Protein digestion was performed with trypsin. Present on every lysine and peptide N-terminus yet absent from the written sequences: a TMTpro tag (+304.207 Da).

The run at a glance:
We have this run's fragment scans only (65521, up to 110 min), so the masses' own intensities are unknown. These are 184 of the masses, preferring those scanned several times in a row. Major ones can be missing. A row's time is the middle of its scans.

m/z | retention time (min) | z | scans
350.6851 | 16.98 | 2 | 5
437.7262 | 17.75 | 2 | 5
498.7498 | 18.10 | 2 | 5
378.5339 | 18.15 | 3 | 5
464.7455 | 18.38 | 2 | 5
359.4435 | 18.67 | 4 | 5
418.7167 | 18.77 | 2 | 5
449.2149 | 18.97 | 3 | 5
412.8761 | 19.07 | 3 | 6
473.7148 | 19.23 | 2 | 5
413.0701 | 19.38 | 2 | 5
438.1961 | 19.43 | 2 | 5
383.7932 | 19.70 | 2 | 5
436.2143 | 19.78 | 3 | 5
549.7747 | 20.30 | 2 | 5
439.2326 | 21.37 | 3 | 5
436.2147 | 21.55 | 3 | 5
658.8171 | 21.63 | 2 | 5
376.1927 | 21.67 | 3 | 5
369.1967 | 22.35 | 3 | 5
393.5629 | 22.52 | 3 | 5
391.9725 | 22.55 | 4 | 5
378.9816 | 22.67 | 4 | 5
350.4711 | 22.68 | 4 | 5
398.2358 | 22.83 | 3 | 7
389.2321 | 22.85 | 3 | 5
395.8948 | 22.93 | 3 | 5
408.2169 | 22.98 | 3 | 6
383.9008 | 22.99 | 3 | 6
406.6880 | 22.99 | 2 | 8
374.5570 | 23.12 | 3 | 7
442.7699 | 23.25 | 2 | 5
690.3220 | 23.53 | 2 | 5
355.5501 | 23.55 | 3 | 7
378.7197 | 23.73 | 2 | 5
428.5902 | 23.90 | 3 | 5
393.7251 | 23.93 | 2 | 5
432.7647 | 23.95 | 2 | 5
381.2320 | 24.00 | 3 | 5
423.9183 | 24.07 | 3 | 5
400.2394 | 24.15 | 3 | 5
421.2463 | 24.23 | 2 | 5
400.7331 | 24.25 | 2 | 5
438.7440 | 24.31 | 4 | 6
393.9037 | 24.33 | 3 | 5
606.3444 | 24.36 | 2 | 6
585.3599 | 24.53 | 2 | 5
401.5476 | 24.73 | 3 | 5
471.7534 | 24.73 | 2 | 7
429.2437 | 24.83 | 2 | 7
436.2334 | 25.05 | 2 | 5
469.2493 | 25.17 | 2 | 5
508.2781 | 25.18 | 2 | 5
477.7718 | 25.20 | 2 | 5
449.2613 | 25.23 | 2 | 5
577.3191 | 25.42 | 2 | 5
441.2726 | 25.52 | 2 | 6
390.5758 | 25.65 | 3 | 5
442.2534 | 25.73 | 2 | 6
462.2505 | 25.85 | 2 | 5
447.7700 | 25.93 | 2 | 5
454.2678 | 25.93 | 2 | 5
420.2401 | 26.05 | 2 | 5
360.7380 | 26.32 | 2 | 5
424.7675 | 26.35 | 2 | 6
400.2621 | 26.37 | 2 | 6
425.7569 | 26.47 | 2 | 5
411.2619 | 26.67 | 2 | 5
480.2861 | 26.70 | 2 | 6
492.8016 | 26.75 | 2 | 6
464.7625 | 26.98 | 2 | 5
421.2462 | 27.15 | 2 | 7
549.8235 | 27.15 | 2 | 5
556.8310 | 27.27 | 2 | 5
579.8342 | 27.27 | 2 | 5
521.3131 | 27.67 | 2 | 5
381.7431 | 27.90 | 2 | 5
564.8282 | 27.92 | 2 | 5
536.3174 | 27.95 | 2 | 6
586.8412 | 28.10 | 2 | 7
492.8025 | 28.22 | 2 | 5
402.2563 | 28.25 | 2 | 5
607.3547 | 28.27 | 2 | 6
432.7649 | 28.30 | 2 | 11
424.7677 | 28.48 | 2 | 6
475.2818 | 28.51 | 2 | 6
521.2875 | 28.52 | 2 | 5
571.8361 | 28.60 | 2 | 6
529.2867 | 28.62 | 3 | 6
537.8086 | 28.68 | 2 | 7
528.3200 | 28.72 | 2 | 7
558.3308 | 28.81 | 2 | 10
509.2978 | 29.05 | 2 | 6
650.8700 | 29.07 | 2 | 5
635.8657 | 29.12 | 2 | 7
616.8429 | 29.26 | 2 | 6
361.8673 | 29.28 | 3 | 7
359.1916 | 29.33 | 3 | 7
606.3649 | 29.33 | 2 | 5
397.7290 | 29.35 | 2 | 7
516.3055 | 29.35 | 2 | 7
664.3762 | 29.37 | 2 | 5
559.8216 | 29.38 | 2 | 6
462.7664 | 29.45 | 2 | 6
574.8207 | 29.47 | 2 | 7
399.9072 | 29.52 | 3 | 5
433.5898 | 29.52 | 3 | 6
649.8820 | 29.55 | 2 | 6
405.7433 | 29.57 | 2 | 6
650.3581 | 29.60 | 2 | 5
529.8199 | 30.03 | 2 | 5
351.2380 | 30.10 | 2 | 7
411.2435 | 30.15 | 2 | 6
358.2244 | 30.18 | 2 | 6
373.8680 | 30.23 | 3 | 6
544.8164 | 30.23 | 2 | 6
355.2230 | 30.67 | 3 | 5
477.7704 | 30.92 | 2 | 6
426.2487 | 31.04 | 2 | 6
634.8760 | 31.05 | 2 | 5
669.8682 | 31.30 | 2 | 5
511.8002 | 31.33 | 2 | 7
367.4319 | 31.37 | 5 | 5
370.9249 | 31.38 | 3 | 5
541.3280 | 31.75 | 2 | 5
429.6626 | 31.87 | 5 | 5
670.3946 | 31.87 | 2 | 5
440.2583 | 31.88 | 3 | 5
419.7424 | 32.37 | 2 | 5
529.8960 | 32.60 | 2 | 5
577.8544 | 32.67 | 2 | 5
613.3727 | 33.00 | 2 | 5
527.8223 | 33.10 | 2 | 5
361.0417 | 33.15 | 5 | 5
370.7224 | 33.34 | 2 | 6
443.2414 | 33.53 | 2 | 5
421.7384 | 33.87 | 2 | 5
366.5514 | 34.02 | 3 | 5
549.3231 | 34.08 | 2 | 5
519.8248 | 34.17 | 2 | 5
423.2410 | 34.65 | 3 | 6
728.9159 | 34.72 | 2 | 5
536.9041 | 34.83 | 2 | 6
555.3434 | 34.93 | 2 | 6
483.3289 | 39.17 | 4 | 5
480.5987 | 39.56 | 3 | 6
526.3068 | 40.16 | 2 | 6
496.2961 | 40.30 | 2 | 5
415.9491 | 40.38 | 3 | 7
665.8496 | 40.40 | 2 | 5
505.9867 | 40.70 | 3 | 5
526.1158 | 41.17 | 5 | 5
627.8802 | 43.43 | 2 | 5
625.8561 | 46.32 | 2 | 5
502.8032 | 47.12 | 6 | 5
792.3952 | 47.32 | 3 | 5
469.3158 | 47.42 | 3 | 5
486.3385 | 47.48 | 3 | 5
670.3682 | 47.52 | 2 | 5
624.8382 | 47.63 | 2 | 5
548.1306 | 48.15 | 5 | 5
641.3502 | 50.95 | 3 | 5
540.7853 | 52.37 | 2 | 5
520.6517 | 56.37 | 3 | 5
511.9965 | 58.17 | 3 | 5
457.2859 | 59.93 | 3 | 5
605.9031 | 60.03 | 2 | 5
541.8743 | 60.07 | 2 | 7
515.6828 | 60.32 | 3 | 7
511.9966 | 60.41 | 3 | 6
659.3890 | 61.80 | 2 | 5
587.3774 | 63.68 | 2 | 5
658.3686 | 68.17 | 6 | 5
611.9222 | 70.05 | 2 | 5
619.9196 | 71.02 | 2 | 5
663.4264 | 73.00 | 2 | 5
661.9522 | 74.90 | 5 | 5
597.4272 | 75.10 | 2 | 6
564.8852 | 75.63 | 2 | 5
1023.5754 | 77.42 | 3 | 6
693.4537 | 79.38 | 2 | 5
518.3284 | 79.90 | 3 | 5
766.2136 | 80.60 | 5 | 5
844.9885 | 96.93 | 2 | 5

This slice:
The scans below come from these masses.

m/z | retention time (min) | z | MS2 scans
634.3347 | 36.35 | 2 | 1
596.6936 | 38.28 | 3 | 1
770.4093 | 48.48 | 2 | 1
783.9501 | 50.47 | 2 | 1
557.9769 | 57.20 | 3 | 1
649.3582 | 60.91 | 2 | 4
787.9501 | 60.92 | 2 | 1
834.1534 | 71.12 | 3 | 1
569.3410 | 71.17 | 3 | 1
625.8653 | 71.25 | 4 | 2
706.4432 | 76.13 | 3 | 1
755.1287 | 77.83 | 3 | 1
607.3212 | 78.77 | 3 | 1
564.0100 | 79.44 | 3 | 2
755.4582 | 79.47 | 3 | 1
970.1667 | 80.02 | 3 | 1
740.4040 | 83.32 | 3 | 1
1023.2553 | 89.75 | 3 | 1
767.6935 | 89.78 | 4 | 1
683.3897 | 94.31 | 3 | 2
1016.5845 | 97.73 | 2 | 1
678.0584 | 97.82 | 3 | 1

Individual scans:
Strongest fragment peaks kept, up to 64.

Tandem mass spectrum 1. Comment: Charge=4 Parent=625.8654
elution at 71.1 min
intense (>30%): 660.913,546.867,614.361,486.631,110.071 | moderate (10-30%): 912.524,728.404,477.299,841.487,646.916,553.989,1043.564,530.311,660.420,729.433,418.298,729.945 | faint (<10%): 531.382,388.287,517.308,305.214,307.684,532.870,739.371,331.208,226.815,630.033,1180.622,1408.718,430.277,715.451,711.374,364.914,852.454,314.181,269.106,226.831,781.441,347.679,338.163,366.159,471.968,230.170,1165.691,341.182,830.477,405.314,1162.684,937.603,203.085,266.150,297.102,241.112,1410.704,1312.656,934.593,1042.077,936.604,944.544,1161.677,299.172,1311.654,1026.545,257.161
Candidate: LIEKPMHMALNPSVGVR
Assignment confidence: 0.99
Identified fragments: 110.071 [H immonium] | 203.085 [MA internal] | 241.112 [MH-CO internal] | 257.161 [y2-NH3] | 269.106 [MH internal] | 299.172 [y6-NH3++] | 305.214 [tag ion] | 307.684 [y6++] | 314.181 [y3-NH3] | 331.208 [y3] | 341.182 [PSVG internal] | 366.159 [PMH internal] | 418.298 [b1] | 430.277 [y4] | 486.631 [b7+++] | 517.308 [y5] | 530.311 [b8+++] | 531.382 [b2] | 546.867 [b4++] | 553.989 [b9+++] | 614.361 [y6] | 660.420 [b3] | 660.913 [b6++] | 711.374 [y7-NH3] | 728.404 [y7] | 830.477 [b9++] | 841.487 [y8] | 912.524 [y9] | 1026.545 [y10-NH3] | 1042.077 [y16++] | 1043.564 [y10] | 1180.622 [y11] | 1311.654 [y12] | 1312.656 [y12 iso1] | 1408.718 [y13]

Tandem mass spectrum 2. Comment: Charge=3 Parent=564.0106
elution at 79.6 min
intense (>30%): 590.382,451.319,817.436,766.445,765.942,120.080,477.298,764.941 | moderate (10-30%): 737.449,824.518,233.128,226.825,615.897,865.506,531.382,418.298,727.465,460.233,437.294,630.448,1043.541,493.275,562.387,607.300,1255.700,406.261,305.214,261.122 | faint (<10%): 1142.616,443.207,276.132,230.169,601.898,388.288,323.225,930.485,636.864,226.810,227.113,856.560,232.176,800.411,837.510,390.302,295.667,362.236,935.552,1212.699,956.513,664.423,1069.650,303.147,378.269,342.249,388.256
Candidate: LLVSRPIFPMGR
Assignment confidence: 0.99
Identified fragments: 120.080 [F immonium] | 305.214 [tag ion] | 390.302 [a1] | 418.298 [b1] | 437.294 [b5++] | 443.207 [y4-NH3] | 460.233 [y4] | 531.382 [b2] | 607.300 [y5] | 615.897 [b8++] | 630.448 [b3] | 636.864 [y11++] | 664.423 [b9++] | 800.411 [y7-NH3] | 817.436 [y7] | 856.560 [b5-NH3] | 956.513 [y8-NH3] | 1043.541 [y9-NH3] | 1142.616 [y10-NH3] | 1255.700 [y11-NH3]

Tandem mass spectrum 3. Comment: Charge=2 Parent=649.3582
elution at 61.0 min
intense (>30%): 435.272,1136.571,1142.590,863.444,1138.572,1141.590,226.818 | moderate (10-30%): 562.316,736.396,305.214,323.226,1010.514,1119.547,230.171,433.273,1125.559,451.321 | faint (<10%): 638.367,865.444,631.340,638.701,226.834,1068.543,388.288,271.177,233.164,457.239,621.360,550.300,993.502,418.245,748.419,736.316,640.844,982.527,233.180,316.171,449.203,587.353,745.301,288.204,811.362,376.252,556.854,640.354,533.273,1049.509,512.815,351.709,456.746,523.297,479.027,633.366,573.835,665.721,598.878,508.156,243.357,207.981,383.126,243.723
Candidate: QESVDFLR
Assignment confidence: 0.98
Identified fragments: 271.177 [y2-NH3] | 288.204 [y2] | 305.214 [tag ion] | 418.245 [y3-NH3] | 433.273 [b1] | 435.272 [y3] | 449.203 [SVDF internal] | 533.273 [y4-NH3] | 550.300 [y4] | 562.316 [b2] | 621.360 [a3] | 631.340 [b3-H2O] | 640.354 [precursor-H2O++] | 640.844 [precursor-NH3++] | 736.396 [y6] | 748.419 [b4] | 863.444 [b5] | 865.444 [y7] | 1010.514 [b6]

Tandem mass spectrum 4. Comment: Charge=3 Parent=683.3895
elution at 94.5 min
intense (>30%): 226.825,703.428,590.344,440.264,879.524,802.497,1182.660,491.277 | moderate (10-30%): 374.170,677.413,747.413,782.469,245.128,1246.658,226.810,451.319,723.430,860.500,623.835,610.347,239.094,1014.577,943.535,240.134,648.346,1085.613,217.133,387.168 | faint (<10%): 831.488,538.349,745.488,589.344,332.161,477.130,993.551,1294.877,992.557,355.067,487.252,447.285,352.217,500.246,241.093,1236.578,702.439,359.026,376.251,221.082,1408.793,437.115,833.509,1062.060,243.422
Candidate: ADVIVPAAM[+15.9949]LVQTIMR
Assignment confidence: 0.99
Identified fragments: 240.134 [PAA internal] | 332.161 [AM[+15.9949]L internal] | 376.251 [b1] | 387.168 [PAAM[+15.9949] internal] | 491.277 [b2] | 590.344 [b3] | 623.835 [y11++] | 648.346 [y5] | 703.428 [b4] | 747.413 [y6] | 802.497 [b5] | 860.500 [y7] | 943.535 [y8-CH4SO] | 1014.577 [y9-CH4SO] | 1085.613 [y10-CH4SO] | 1182.660 [y11-CH4SO] | 1246.658 [y11]

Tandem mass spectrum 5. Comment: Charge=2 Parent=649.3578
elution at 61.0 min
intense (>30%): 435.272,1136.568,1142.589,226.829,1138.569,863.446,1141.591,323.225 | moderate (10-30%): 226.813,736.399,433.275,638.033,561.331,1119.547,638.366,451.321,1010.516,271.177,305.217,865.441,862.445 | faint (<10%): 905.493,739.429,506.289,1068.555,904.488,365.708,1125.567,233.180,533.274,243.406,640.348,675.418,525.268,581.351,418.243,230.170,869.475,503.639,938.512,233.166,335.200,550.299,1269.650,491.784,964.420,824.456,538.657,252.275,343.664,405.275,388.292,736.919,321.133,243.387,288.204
The same precursor as scan 3 and at about the same time. Recurring here: that scan's b1, b5, b6, y2, y3, y4, y6 and y7.
Candidate: QESVDFLR
Assignment confidence: 0.98
Identified fragments: 271.177 [y2-NH3] | 288.204 [y2] | 305.217 [tag ion] | 405.275 [a1] | 418.243 [y3-NH3] | 433.275 [b1] | 435.272 [y3] | 533.274 [y4-NH3] | 550.299 [y4] | 640.348 [precursor-H2O++] | 736.399 [y6] | 863.446 [b5] | 865.441 [y7] | 1010.516 [b6]

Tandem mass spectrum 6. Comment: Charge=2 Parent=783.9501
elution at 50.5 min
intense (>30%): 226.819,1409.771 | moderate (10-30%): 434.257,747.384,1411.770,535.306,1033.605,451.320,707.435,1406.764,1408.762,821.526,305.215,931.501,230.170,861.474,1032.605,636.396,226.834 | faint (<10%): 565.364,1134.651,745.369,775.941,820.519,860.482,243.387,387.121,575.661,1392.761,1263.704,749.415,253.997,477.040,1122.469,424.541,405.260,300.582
Candidate: ETPDLAANK
Assignment confidence: 0.99
Identified fragments: 305.215 [tag ion] | 434.257 [b1] | 451.320 [y1] | 535.306 [b2] | 565.364 [y2] | 636.396 [y3] | 707.435 [y4] | 747.384 [b4] | 820.519 [y5] | 860.482 [b5] | 931.501 [b6] | 1032.605 [y7]

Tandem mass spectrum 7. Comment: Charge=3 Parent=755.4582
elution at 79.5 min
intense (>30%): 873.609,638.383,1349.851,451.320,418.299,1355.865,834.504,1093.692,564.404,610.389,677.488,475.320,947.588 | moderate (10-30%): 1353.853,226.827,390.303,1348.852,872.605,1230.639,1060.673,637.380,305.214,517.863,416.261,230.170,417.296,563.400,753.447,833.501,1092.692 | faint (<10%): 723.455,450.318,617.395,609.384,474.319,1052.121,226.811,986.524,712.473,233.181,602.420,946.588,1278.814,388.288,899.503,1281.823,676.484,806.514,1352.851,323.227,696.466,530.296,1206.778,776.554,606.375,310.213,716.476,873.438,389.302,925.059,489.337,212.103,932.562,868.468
Candidate: LAIKPFISPASN[+0.9840]QIR
Assignment confidence: 0.70
Identified fragments: 305.214 [tag ion] | 390.303 [a1] | 416.261 [y3] | 418.299 [b1] | 489.337 [b2] | 517.863 [b4++] | 602.420 [b3] | 696.466 [b7++] | 873.438 [y8] | 925.059 [b12++] | 986.524 [y9] | 1230.639 [y11]

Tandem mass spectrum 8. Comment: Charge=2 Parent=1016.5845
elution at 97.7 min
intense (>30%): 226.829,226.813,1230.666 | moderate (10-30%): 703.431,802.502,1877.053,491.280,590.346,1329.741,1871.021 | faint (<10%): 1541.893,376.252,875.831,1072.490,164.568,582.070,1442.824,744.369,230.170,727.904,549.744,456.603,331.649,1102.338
Compared with scan 4, this peptide measures about 15.99 Da lighter. Shared peaks include that scan's b1, b2, b3, b4 and b5. Shifted by that mass: that scan's y11 to 1230.666.
Candidate: ADVIVPAAMLVQTIMR
Assignment confidence: 0.90
Identified fragments: 376.252 [b1] | 491.280 [b2] | 590.346 [b3] | 703.431 [b4] | 802.502 [b5] | 1230.666 [y11] | 1329.741 [y12] | 1442.824 [y13] | 1541.893 [y14]

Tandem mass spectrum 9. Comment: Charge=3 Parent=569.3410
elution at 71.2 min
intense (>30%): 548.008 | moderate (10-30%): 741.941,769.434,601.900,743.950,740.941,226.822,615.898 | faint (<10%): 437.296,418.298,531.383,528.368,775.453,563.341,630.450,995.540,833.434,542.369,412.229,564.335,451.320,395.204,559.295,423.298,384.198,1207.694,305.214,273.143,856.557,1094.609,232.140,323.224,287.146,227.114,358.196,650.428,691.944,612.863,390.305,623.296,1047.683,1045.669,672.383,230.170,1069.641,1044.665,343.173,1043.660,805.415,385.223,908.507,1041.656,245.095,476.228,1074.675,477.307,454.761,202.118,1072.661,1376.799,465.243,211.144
Against scan 2, this peptide measures about 15.99 Da heavier. Shared peaks include that scan's b1, b2, b3, b5++ and b8++. Shifted by that mass: that scan's y4 to 476.228, y5 to 623.296, y7 to 833.434.
Candidate: LLVSRPIFPM[+15.9949]GR
Assignment confidence: 0.99
Identified fragments: 232.140 [y2] | 305.214 [tag ion] | 390.305 [a1] | 412.229 [y4-CH4SO] | 418.298 [b1] | 437.296 [b5++] | 476.228 [y4] | 477.307 [b6-NH3++] | 531.383 [b2] | 542.369 [b7++] | 548.008 [precursor-CH4SO+++] | 559.295 [y5-CH4SO] | 563.341 [precursor-H2O+++] | 615.898 [b8++] | 623.296 [y5] | 630.450 [b3] | 672.383 [y6-CH4SO] | 769.434 [y7-CH4SO] | 833.434 [y7] | 856.557 [b5-NH3]

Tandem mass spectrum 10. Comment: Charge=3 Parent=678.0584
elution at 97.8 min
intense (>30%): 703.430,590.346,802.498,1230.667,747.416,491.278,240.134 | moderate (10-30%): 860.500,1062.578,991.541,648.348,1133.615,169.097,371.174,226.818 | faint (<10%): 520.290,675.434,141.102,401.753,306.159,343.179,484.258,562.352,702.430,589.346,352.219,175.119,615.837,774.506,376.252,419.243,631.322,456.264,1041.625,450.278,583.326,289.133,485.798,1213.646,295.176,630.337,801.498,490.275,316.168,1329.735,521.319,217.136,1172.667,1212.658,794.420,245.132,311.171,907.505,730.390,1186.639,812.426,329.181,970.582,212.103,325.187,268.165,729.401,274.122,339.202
Same neutral mass as scan 8, at another charge and at about the same time. Recurring here: that scan's b1, b2, b3, b4, b5, y11 and y12.
Candidate: ADVIVPAAMLVQTIMR
Assignment confidence: 0.99
Identified fragments: 141.102 [PA-CO internal] | 169.097 [PA internal] | 175.119 [y1] | 217.136 [ML-CO internal] | 240.134 [PAA internal] | 245.132 [ML internal] | 268.165 [VPA internal] | 274.122 [AAM internal] | 289.133 [y2-NH3] | 306.159 [y2] | 311.171 [VQT-H2O internal] | 316.168 [y5-NH3++] | 329.181 [VQT internal] | 339.202 [VPAA internal] | 371.174 [PAAM internal] | 376.252 [b1] | 419.243 [y3] | 484.258 [PAAML internal] | 491.278 [b2] | 520.290 [y4] | 562.352 [a3] | 583.326 [PAAMLV internal] | 590.346 [b3] | 615.837 [y11++] | 630.337 [y5-H2O] | 631.322 [y5-NH3] | 648.348 [y5] | 675.434 [a4] | 703.430 [b4] | 729.401 [y6-H2O] | 730.390 [y6-NH3] | 747.416 [y6] | 774.506 [a5] | 802.498 [b5] | 860.500 [y7] | 970.582 [b7] | 991.541 [y8] | 1041.625 [b8] | 1062.578 [y9] | 1133.615 [y10] | 1172.667 [b9] | 1212.658 [y11-H2O] | 1213.646 [y11-NH3] | 1230.667 [y11] | 1329.735 [y12]

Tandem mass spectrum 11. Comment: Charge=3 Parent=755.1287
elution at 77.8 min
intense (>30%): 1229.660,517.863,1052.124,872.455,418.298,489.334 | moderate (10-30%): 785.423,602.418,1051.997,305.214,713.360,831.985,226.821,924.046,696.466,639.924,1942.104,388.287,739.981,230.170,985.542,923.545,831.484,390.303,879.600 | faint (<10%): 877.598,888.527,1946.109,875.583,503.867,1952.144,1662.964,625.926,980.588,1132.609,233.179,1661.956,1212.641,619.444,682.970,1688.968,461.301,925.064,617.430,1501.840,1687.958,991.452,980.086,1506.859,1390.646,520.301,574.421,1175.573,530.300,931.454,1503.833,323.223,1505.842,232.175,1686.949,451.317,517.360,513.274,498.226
Candidate: LAIKPFISPASNQIR
Assignment confidence: 0.99
Identified fragments: 305.214 [tag ion] | 390.303 [a1] | 418.298 [b1] | 489.334 [b2] | 498.226 [PASNQ internal] | 513.274 [y4-NH3] | 517.863 [b4++] | 530.300 [y4] | 574.421 [a3] | 602.418 [b3] | 617.430 [AIK internal] | 639.924 [b6++] | 696.466 [b7++] | 739.981 [b8++] | 785.423 [y7] | 831.484 [y12++] | 831.985 [y12++ iso1] | 872.455 [y8] | 923.545 [y14++] | 924.046 [y14++ iso1] | 980.086 [b13-NH3++] | 980.588 [b13-NH3++ iso1] | 985.542 [y9] | 1132.609 [y10] | 1212.641 [y11-NH3] | 1229.660 [y11] | 1661.956 [y12] | 1662.964 [y12 iso1]
Looks chimeric with: GASPDRAEALYDYFVER (3+), giving 520.301 [b3] | 713.360 [y5] | 991.452 [y7] | 1175.573 [y9]

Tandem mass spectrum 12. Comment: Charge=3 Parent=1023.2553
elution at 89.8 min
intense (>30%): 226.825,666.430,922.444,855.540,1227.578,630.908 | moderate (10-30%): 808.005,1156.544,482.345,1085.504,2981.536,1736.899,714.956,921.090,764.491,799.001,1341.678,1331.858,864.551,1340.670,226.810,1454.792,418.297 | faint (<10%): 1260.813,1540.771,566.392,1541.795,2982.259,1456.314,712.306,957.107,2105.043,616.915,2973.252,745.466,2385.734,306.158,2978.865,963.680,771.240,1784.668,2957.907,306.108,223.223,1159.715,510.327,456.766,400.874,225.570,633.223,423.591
Candidate: LKLPAEAPVSLLAAYPINYEMR
Assignment confidence: 0.99
Identified fragments: 306.158 [y2] | 418.297 [b1] | 482.345 [b3++] | 510.327 [PVSLL internal] | 566.392 [b5++] | 630.908 [b6++] | 666.430 [b7++] | 712.306 [y5] | 714.956 [b8++] | 764.491 [b9++] | 799.001 [b10-H2O++] | 808.005 [b10++] | 855.540 [b11-H2O++] | 864.551 [b11++] | 921.090 [b12++] | 922.444 [y7] | 963.680 [b3] | 1085.504 [y8] | 1156.544 [y9] | 1227.578 [y10] | 1260.813 [b6] | 1331.858 [b7] | 1340.670 [y11] | 1341.678 [y11 iso1] | 1540.771 [y13] | 1736.899 [y15]

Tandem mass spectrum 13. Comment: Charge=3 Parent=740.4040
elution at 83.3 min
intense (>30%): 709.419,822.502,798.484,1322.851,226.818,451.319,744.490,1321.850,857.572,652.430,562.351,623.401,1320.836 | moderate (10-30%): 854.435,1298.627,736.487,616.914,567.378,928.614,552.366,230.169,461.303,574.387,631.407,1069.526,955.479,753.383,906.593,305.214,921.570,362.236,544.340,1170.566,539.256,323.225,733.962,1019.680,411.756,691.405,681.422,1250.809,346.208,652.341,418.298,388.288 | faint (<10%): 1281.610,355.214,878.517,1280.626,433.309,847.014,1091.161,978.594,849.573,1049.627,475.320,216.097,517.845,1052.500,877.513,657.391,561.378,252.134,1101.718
Candidate: GISFLVGATNTTTLNSYR
Assignment confidence: 0.99
Identified fragments: 305.214 [tag ion] | 362.236 [b1] | 475.320 [b2] | 539.256 [y4] | 544.340 [b3-H2O] | 562.351 [b3] | 652.341 [y5] | 681.422 [a4] | 691.405 [b4-H2O] | 709.419 [b4] | 753.383 [y6] | 822.502 [b5] | 854.435 [y7] | 921.570 [b6] | 955.479 [y8] | 978.594 [b7] | 1049.627 [b8] | 1052.500 [y9-NH3] | 1069.526 [y9] | 1170.566 [y10] | 1280.626 [y12-H2O] | 1281.610 [y12-NH3] | 1298.627 [y12]
Looks chimeric with: GVLGLIATK (2+), giving 451.319 [y1] | 461.303 [b2] | 552.366 [y2] | 574.387 [b3] | 623.401 [y3] | 631.407 [b4] | 736.487 [y4] | 744.490 [b5] | 849.573 [y5] | 857.572 [b6] | 906.593 [y6] | 928.614 [b7] | 1019.680 [y7]

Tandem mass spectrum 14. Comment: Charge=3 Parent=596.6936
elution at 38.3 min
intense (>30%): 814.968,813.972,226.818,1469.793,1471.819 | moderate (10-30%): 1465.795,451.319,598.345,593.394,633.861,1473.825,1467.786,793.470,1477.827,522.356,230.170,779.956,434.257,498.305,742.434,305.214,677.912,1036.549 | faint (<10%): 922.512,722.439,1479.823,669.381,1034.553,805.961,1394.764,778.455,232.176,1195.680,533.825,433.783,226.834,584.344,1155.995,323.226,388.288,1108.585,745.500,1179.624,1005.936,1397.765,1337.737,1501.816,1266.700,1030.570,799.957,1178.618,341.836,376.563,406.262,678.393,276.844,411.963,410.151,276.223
Candidate: EKEAEAAK
Assignment confidence: 0.99
Identified fragments: 305.214 [tag ion] | 406.262 [a1] | 433.783 [b2++] | 434.257 [b1] | 451.319 [y1] | 498.305 [b3++] | 522.356 [y2] | 533.825 [b4++] | 593.394 [y3] | 598.345 [b5++] | 633.861 [b6++] | 669.381 [b7++] | 677.912 [y7++] | 722.439 [y4] | 793.470 [y5] | 922.512 [y6] | 1195.680 [b5]

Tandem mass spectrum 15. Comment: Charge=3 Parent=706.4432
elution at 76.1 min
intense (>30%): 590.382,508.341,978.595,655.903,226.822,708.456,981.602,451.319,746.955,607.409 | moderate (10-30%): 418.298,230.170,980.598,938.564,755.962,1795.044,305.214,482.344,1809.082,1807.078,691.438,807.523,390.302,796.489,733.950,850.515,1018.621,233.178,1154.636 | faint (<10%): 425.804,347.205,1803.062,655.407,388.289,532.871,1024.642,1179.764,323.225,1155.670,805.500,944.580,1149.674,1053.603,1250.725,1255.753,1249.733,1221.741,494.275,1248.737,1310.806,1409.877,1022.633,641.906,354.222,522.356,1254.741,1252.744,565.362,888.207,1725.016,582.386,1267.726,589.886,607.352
Candidate: IKLTDMVTVGK
Assignment confidence: 0.99
Identified fragments: 305.214 [tag ion] | 390.302 [a1] | 418.298 [b1] | 425.804 [b2++] | 451.319 [y1] | 482.344 [b3++] | 508.341 [y2] | 532.871 [b4++] | 590.382 [b5++] | 607.409 [y3] | 655.903 [b6++] | 691.438 [y4-NH3] | 708.456 [y4] | 746.955 [b8-H2O++] | 755.962 [b8++] | 796.489 [b9-H2O++] | 805.500 [b9++] | 807.523 [y5] | 850.515 [y10++] | 938.564 [y6] | 1053.603 [y7] | 1154.636 [y8] | 1179.764 [b5] | 1267.726 [y9] | 1310.806 [b6] | 1409.877 [b7]

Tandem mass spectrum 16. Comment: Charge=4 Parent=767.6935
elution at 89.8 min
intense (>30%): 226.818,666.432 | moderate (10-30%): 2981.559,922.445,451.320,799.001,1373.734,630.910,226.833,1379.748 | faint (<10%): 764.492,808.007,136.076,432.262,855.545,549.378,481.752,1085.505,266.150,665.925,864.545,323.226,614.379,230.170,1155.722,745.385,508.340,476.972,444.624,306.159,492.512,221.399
The same neutral mass as scan 12, in a different charge state and at about the same time. The peaks in common include that scan's b6++, b7++, b9++, b10++, b11++, y2, y7 and y8.
Candidate: LKLPAEAPVSLLAAYPINYEMR
Assignment confidence: 0.90
Identified fragments: 136.076 [Y immonium] | 306.159 [y2] | 630.910 [b6++] | 666.432 [b7++] | 764.492 [b9++] | 799.001 [b10-H2O++] | 808.007 [b10++] | 855.545 [b11-H2O++] | 864.545 [b11++] | 922.445 [y7] | 1085.505 [y8]

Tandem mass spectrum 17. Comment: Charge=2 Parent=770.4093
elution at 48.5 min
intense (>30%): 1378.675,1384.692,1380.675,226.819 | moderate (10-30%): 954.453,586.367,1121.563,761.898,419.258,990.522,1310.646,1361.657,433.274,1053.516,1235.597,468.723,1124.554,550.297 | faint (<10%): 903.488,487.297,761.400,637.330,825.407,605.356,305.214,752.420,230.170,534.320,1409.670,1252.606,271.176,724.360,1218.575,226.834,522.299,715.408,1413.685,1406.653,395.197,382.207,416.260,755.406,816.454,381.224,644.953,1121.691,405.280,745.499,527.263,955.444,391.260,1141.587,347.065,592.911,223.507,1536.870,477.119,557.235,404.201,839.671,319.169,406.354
Candidate: NMSSTEVAQIR
Assignment confidence: 0.99
Identified fragments: 271.176 [y2-NH3] | 305.214 [tag ion] | 391.260 [a1] | 416.260 [y3] | 419.258 [b1] | 487.297 [y4] | 522.299 [a2] | 550.297 [b2] | 586.367 [y5] | 637.330 [b3] | 715.408 [y6] | 724.360 [b4] | 761.400 [precursor-H2O++] | 761.898 [precursor-NH3++] | 816.454 [y7] | 825.407 [b5] | 903.488 [y8] | 954.453 [b6] | 990.522 [y9] | 1053.516 [b7] | 1121.563 [y10] | 1124.554 [b8] | 1235.597 [b9-NH3] | 1252.606 [b9]

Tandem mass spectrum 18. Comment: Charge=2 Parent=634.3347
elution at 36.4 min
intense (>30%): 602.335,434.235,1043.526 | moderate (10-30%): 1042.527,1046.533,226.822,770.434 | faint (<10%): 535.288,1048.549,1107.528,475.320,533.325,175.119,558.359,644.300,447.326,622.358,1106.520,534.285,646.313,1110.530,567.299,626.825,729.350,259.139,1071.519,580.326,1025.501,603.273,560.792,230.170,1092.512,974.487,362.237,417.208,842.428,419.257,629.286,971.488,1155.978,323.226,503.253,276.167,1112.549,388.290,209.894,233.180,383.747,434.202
Candidate: GLM[+15.9949]PDGTTR
Assignment confidence: 0.99
Identified fragments: 175.119 [y1] | 259.139 [y2-NH3] | 276.167 [y2] | 362.237 [b1] | 417.208 [y4-NH3] | 434.235 [y4] | 447.326 [a2] | 475.320 [b2] | 558.359 [b3-CH4SO] | 602.335 [precursor-CH4SO++] | 622.358 [b3] | 629.286 [y6-NH3] | 646.313 [y6] | 729.350 [y7-CH4SO] | 770.434 [b5-CH4SO] | 974.487 [b7-H2O]

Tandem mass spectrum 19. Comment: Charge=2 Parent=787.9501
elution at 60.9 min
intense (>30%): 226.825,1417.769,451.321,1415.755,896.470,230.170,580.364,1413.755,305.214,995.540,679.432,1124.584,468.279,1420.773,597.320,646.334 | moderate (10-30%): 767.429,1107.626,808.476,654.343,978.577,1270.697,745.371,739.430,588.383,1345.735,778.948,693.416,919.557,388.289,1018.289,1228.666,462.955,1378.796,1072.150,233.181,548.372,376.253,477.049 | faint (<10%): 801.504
Candidate: YEGLEVEK
Assignment confidence: 0.99
Identified fragments: 305.214 [tag ion] | 451.321 [y1] | 468.279 [b1] | 580.364 [y2] | 597.320 [b2] | 654.343 [b3] | 679.432 [y3] | 739.430 [a4] | 767.429 [b4] | 778.948 [precursor-H2O++] | 808.476 [y4] | 896.470 [b5] | 978.577 [y6] | 995.540 [b6] | 1107.626 [y7] | 1124.584 [b7]

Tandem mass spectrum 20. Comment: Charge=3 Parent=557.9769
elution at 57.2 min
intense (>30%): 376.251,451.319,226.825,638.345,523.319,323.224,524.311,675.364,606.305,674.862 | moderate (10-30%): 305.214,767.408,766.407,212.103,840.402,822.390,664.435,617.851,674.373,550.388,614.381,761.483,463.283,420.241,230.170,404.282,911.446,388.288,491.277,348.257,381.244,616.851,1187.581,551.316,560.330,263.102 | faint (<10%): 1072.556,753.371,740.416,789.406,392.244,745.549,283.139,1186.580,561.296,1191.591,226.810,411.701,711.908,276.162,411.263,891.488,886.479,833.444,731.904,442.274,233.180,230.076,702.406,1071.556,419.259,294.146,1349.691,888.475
Candidate: N[+0.9840]ADFSAPNVK
Assignment confidence: 0.99
Identified fragments: 283.139 [APN internal] | 305.214 [tag ion] | 381.244 [y4++] | 392.244 [a1] | 420.241 [b1] | 451.319 [y1] | 463.283 [a2] | 491.277 [b2] | 550.388 [y2] | 606.305 [b3] | 664.435 [y3] | 753.371 [b4] | 761.483 [y4] | 822.390 [b5-H2O] | 840.402 [b5] | 911.446 [b6]

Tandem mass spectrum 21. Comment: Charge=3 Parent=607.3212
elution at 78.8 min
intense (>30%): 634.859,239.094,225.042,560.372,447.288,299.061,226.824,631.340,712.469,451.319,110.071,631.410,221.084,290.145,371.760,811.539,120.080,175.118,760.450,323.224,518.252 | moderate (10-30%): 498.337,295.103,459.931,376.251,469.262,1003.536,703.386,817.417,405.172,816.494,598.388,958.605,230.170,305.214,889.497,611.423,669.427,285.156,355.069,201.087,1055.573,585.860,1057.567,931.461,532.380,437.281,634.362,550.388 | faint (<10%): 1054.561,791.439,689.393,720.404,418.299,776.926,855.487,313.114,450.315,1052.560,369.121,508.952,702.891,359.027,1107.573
Candidate: AAIAEENWLLDDR
Assignment confidence: 0.99
Identified fragments: 175.118 [y1] | 290.145 [y2] | 305.214 [tag ion] | 376.251 [b1] | 405.172 [y3] | 447.288 [b2] | 518.252 [y4] | 532.380 [a3] | 560.372 [b3] | 631.340 [y5] | 631.410 [b4] | 760.450 [b5] | 817.417 [y6] | 889.497 [b6] | 931.461 [y7] | 1003.536 [b7]

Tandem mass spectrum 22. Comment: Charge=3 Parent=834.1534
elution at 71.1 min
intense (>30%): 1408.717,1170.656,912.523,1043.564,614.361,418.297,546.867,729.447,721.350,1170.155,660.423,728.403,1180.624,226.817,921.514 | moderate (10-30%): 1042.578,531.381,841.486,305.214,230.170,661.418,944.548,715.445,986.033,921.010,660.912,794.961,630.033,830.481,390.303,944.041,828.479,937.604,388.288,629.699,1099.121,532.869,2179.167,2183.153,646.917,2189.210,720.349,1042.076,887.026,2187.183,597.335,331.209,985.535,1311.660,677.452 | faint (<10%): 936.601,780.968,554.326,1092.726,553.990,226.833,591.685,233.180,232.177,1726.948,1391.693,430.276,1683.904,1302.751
Same neutral mass as scan 1, in a different charge state and at about the same time. Recurring here: scan 1's y7, y8, y9, y10, y11, y12, y13 and y16++.
Candidate: LIEKPMHMALNPSVGVR
Assignment confidence: 0.99
Identified fragments: 305.214 [tag ion] | 331.209 [y3] | 390.303 [a1] | 418.297 [b1] | 430.276 [y4] | 531.381 [b2] | 546.867 [b4++] | 597.335 [y6-NH3] | 614.361 [y6] | 660.423 [b3] | 660.912 [b6++] | 661.418 [b6++ iso1] | 728.403 [y7] | 729.447 [b7++] | 794.961 [b8++] | 828.479 [precursor-NH3+++] | 830.481 [b9++] | 841.486 [y8] | 887.026 [b10++] | 912.523 [y9] | 921.010 [y14++] | 921.514 [y14++ iso1] | 944.041 [b11++] | 944.548 [b11++ iso1] | 985.535 [y15++] | 986.033 [y15++ iso1] | 1042.076 [y16++] | 1043.564 [y10] | 1092.726 [b4] | 1180.624 [y11] | 1311.660 [y12] | 1391.693 [y13-NH3] | 1408.717 [y13]

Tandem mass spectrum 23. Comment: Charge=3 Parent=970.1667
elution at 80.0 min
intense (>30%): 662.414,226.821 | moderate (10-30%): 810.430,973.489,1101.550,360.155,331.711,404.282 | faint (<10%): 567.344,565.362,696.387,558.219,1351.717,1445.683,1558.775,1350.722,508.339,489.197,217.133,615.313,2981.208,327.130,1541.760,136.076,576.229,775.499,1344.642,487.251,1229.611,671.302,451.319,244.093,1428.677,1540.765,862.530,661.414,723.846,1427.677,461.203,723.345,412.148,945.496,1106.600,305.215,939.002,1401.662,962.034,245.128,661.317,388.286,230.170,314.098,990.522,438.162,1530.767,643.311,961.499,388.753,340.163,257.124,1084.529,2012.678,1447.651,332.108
Candidate: VYENYQQDTLPFDESLPGGK
Assignment confidence: 0.99
Identified fragments: 136.076 [Y immonium] | 217.133 [PF-CO internal] | 244.093 [EN internal] | 245.128 [PF internal] | 257.124 [QQ internal] | 305.215 [tag ion] | 314.098 [DES-H2O internal] | 331.711 [y4++] | 332.108 [DES internal] | 360.155 [PFD internal] | 404.282 [b1] | 451.319 [y1] | 489.197 [PFDE internal] | 508.339 [y2] | 565.362 [y3] | 567.344 [b2] | 576.229 [PFDES internal] | 662.414 [y4] | 696.387 [b3] | 775.499 [y5] | 810.430 [b4] | 862.530 [y6] | 945.496 [a5] | 973.489 [b5] | 1084.529 [b6-NH3] | 1101.550 [b6] | 1106.600 [y8] | 1229.611 [b7] | 1344.642 [b8] | 1350.722 [y10] | 1351.717 [y10 iso1] | 1427.677 [b9-H2O] | 1428.677 [b9-H2O iso1] | 1445.683 [b9] | 1530.767 [a10] | 1540.765 [b10-H2O] | 1541.760 [b10-H2O iso1] | 1558.775 [b10]

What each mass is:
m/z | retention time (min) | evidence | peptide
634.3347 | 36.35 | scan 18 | GLM[+15.9949]PDGTTR
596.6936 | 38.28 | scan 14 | EKEAEAAK
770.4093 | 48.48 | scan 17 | NMSSTEVAQIR
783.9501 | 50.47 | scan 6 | ETPDLAANK
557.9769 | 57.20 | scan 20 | N[+0.9840]ADFSAPNVK
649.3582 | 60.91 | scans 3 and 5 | QESVDFLR
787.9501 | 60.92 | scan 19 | YEGLEVEK
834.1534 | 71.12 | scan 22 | LIEKPMHMALNPSVGVR
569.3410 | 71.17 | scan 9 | LLVSRPIFPM[+15.9949]GR
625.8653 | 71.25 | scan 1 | LIEKPMHMALNPSVGVR
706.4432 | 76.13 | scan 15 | IKLTDMVTVGK
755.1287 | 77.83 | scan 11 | LAIKPFISPASNQIR
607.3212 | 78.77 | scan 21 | AAIAEENWLLDDR
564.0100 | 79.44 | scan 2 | LLVSRPIFPMGR
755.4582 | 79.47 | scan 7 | LAIKPFISPASN[+0.9840]QIR (uncertain)
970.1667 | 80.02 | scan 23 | VYENYQQDTLPFDESLPGGK
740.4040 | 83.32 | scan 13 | GISFLVGATNTTTLNSYR
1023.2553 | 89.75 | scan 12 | LKLPAEAPVSLLAAYPINYEMR
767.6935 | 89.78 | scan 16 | LKLPAEAPVSLLAAYPINYEMR
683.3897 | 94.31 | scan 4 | ADVIVPAAM[+15.9949]LVQTIMR
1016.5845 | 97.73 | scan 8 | ADVIVPAAMLVQTIMR
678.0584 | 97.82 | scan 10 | ADVIVPAAMLVQTIMR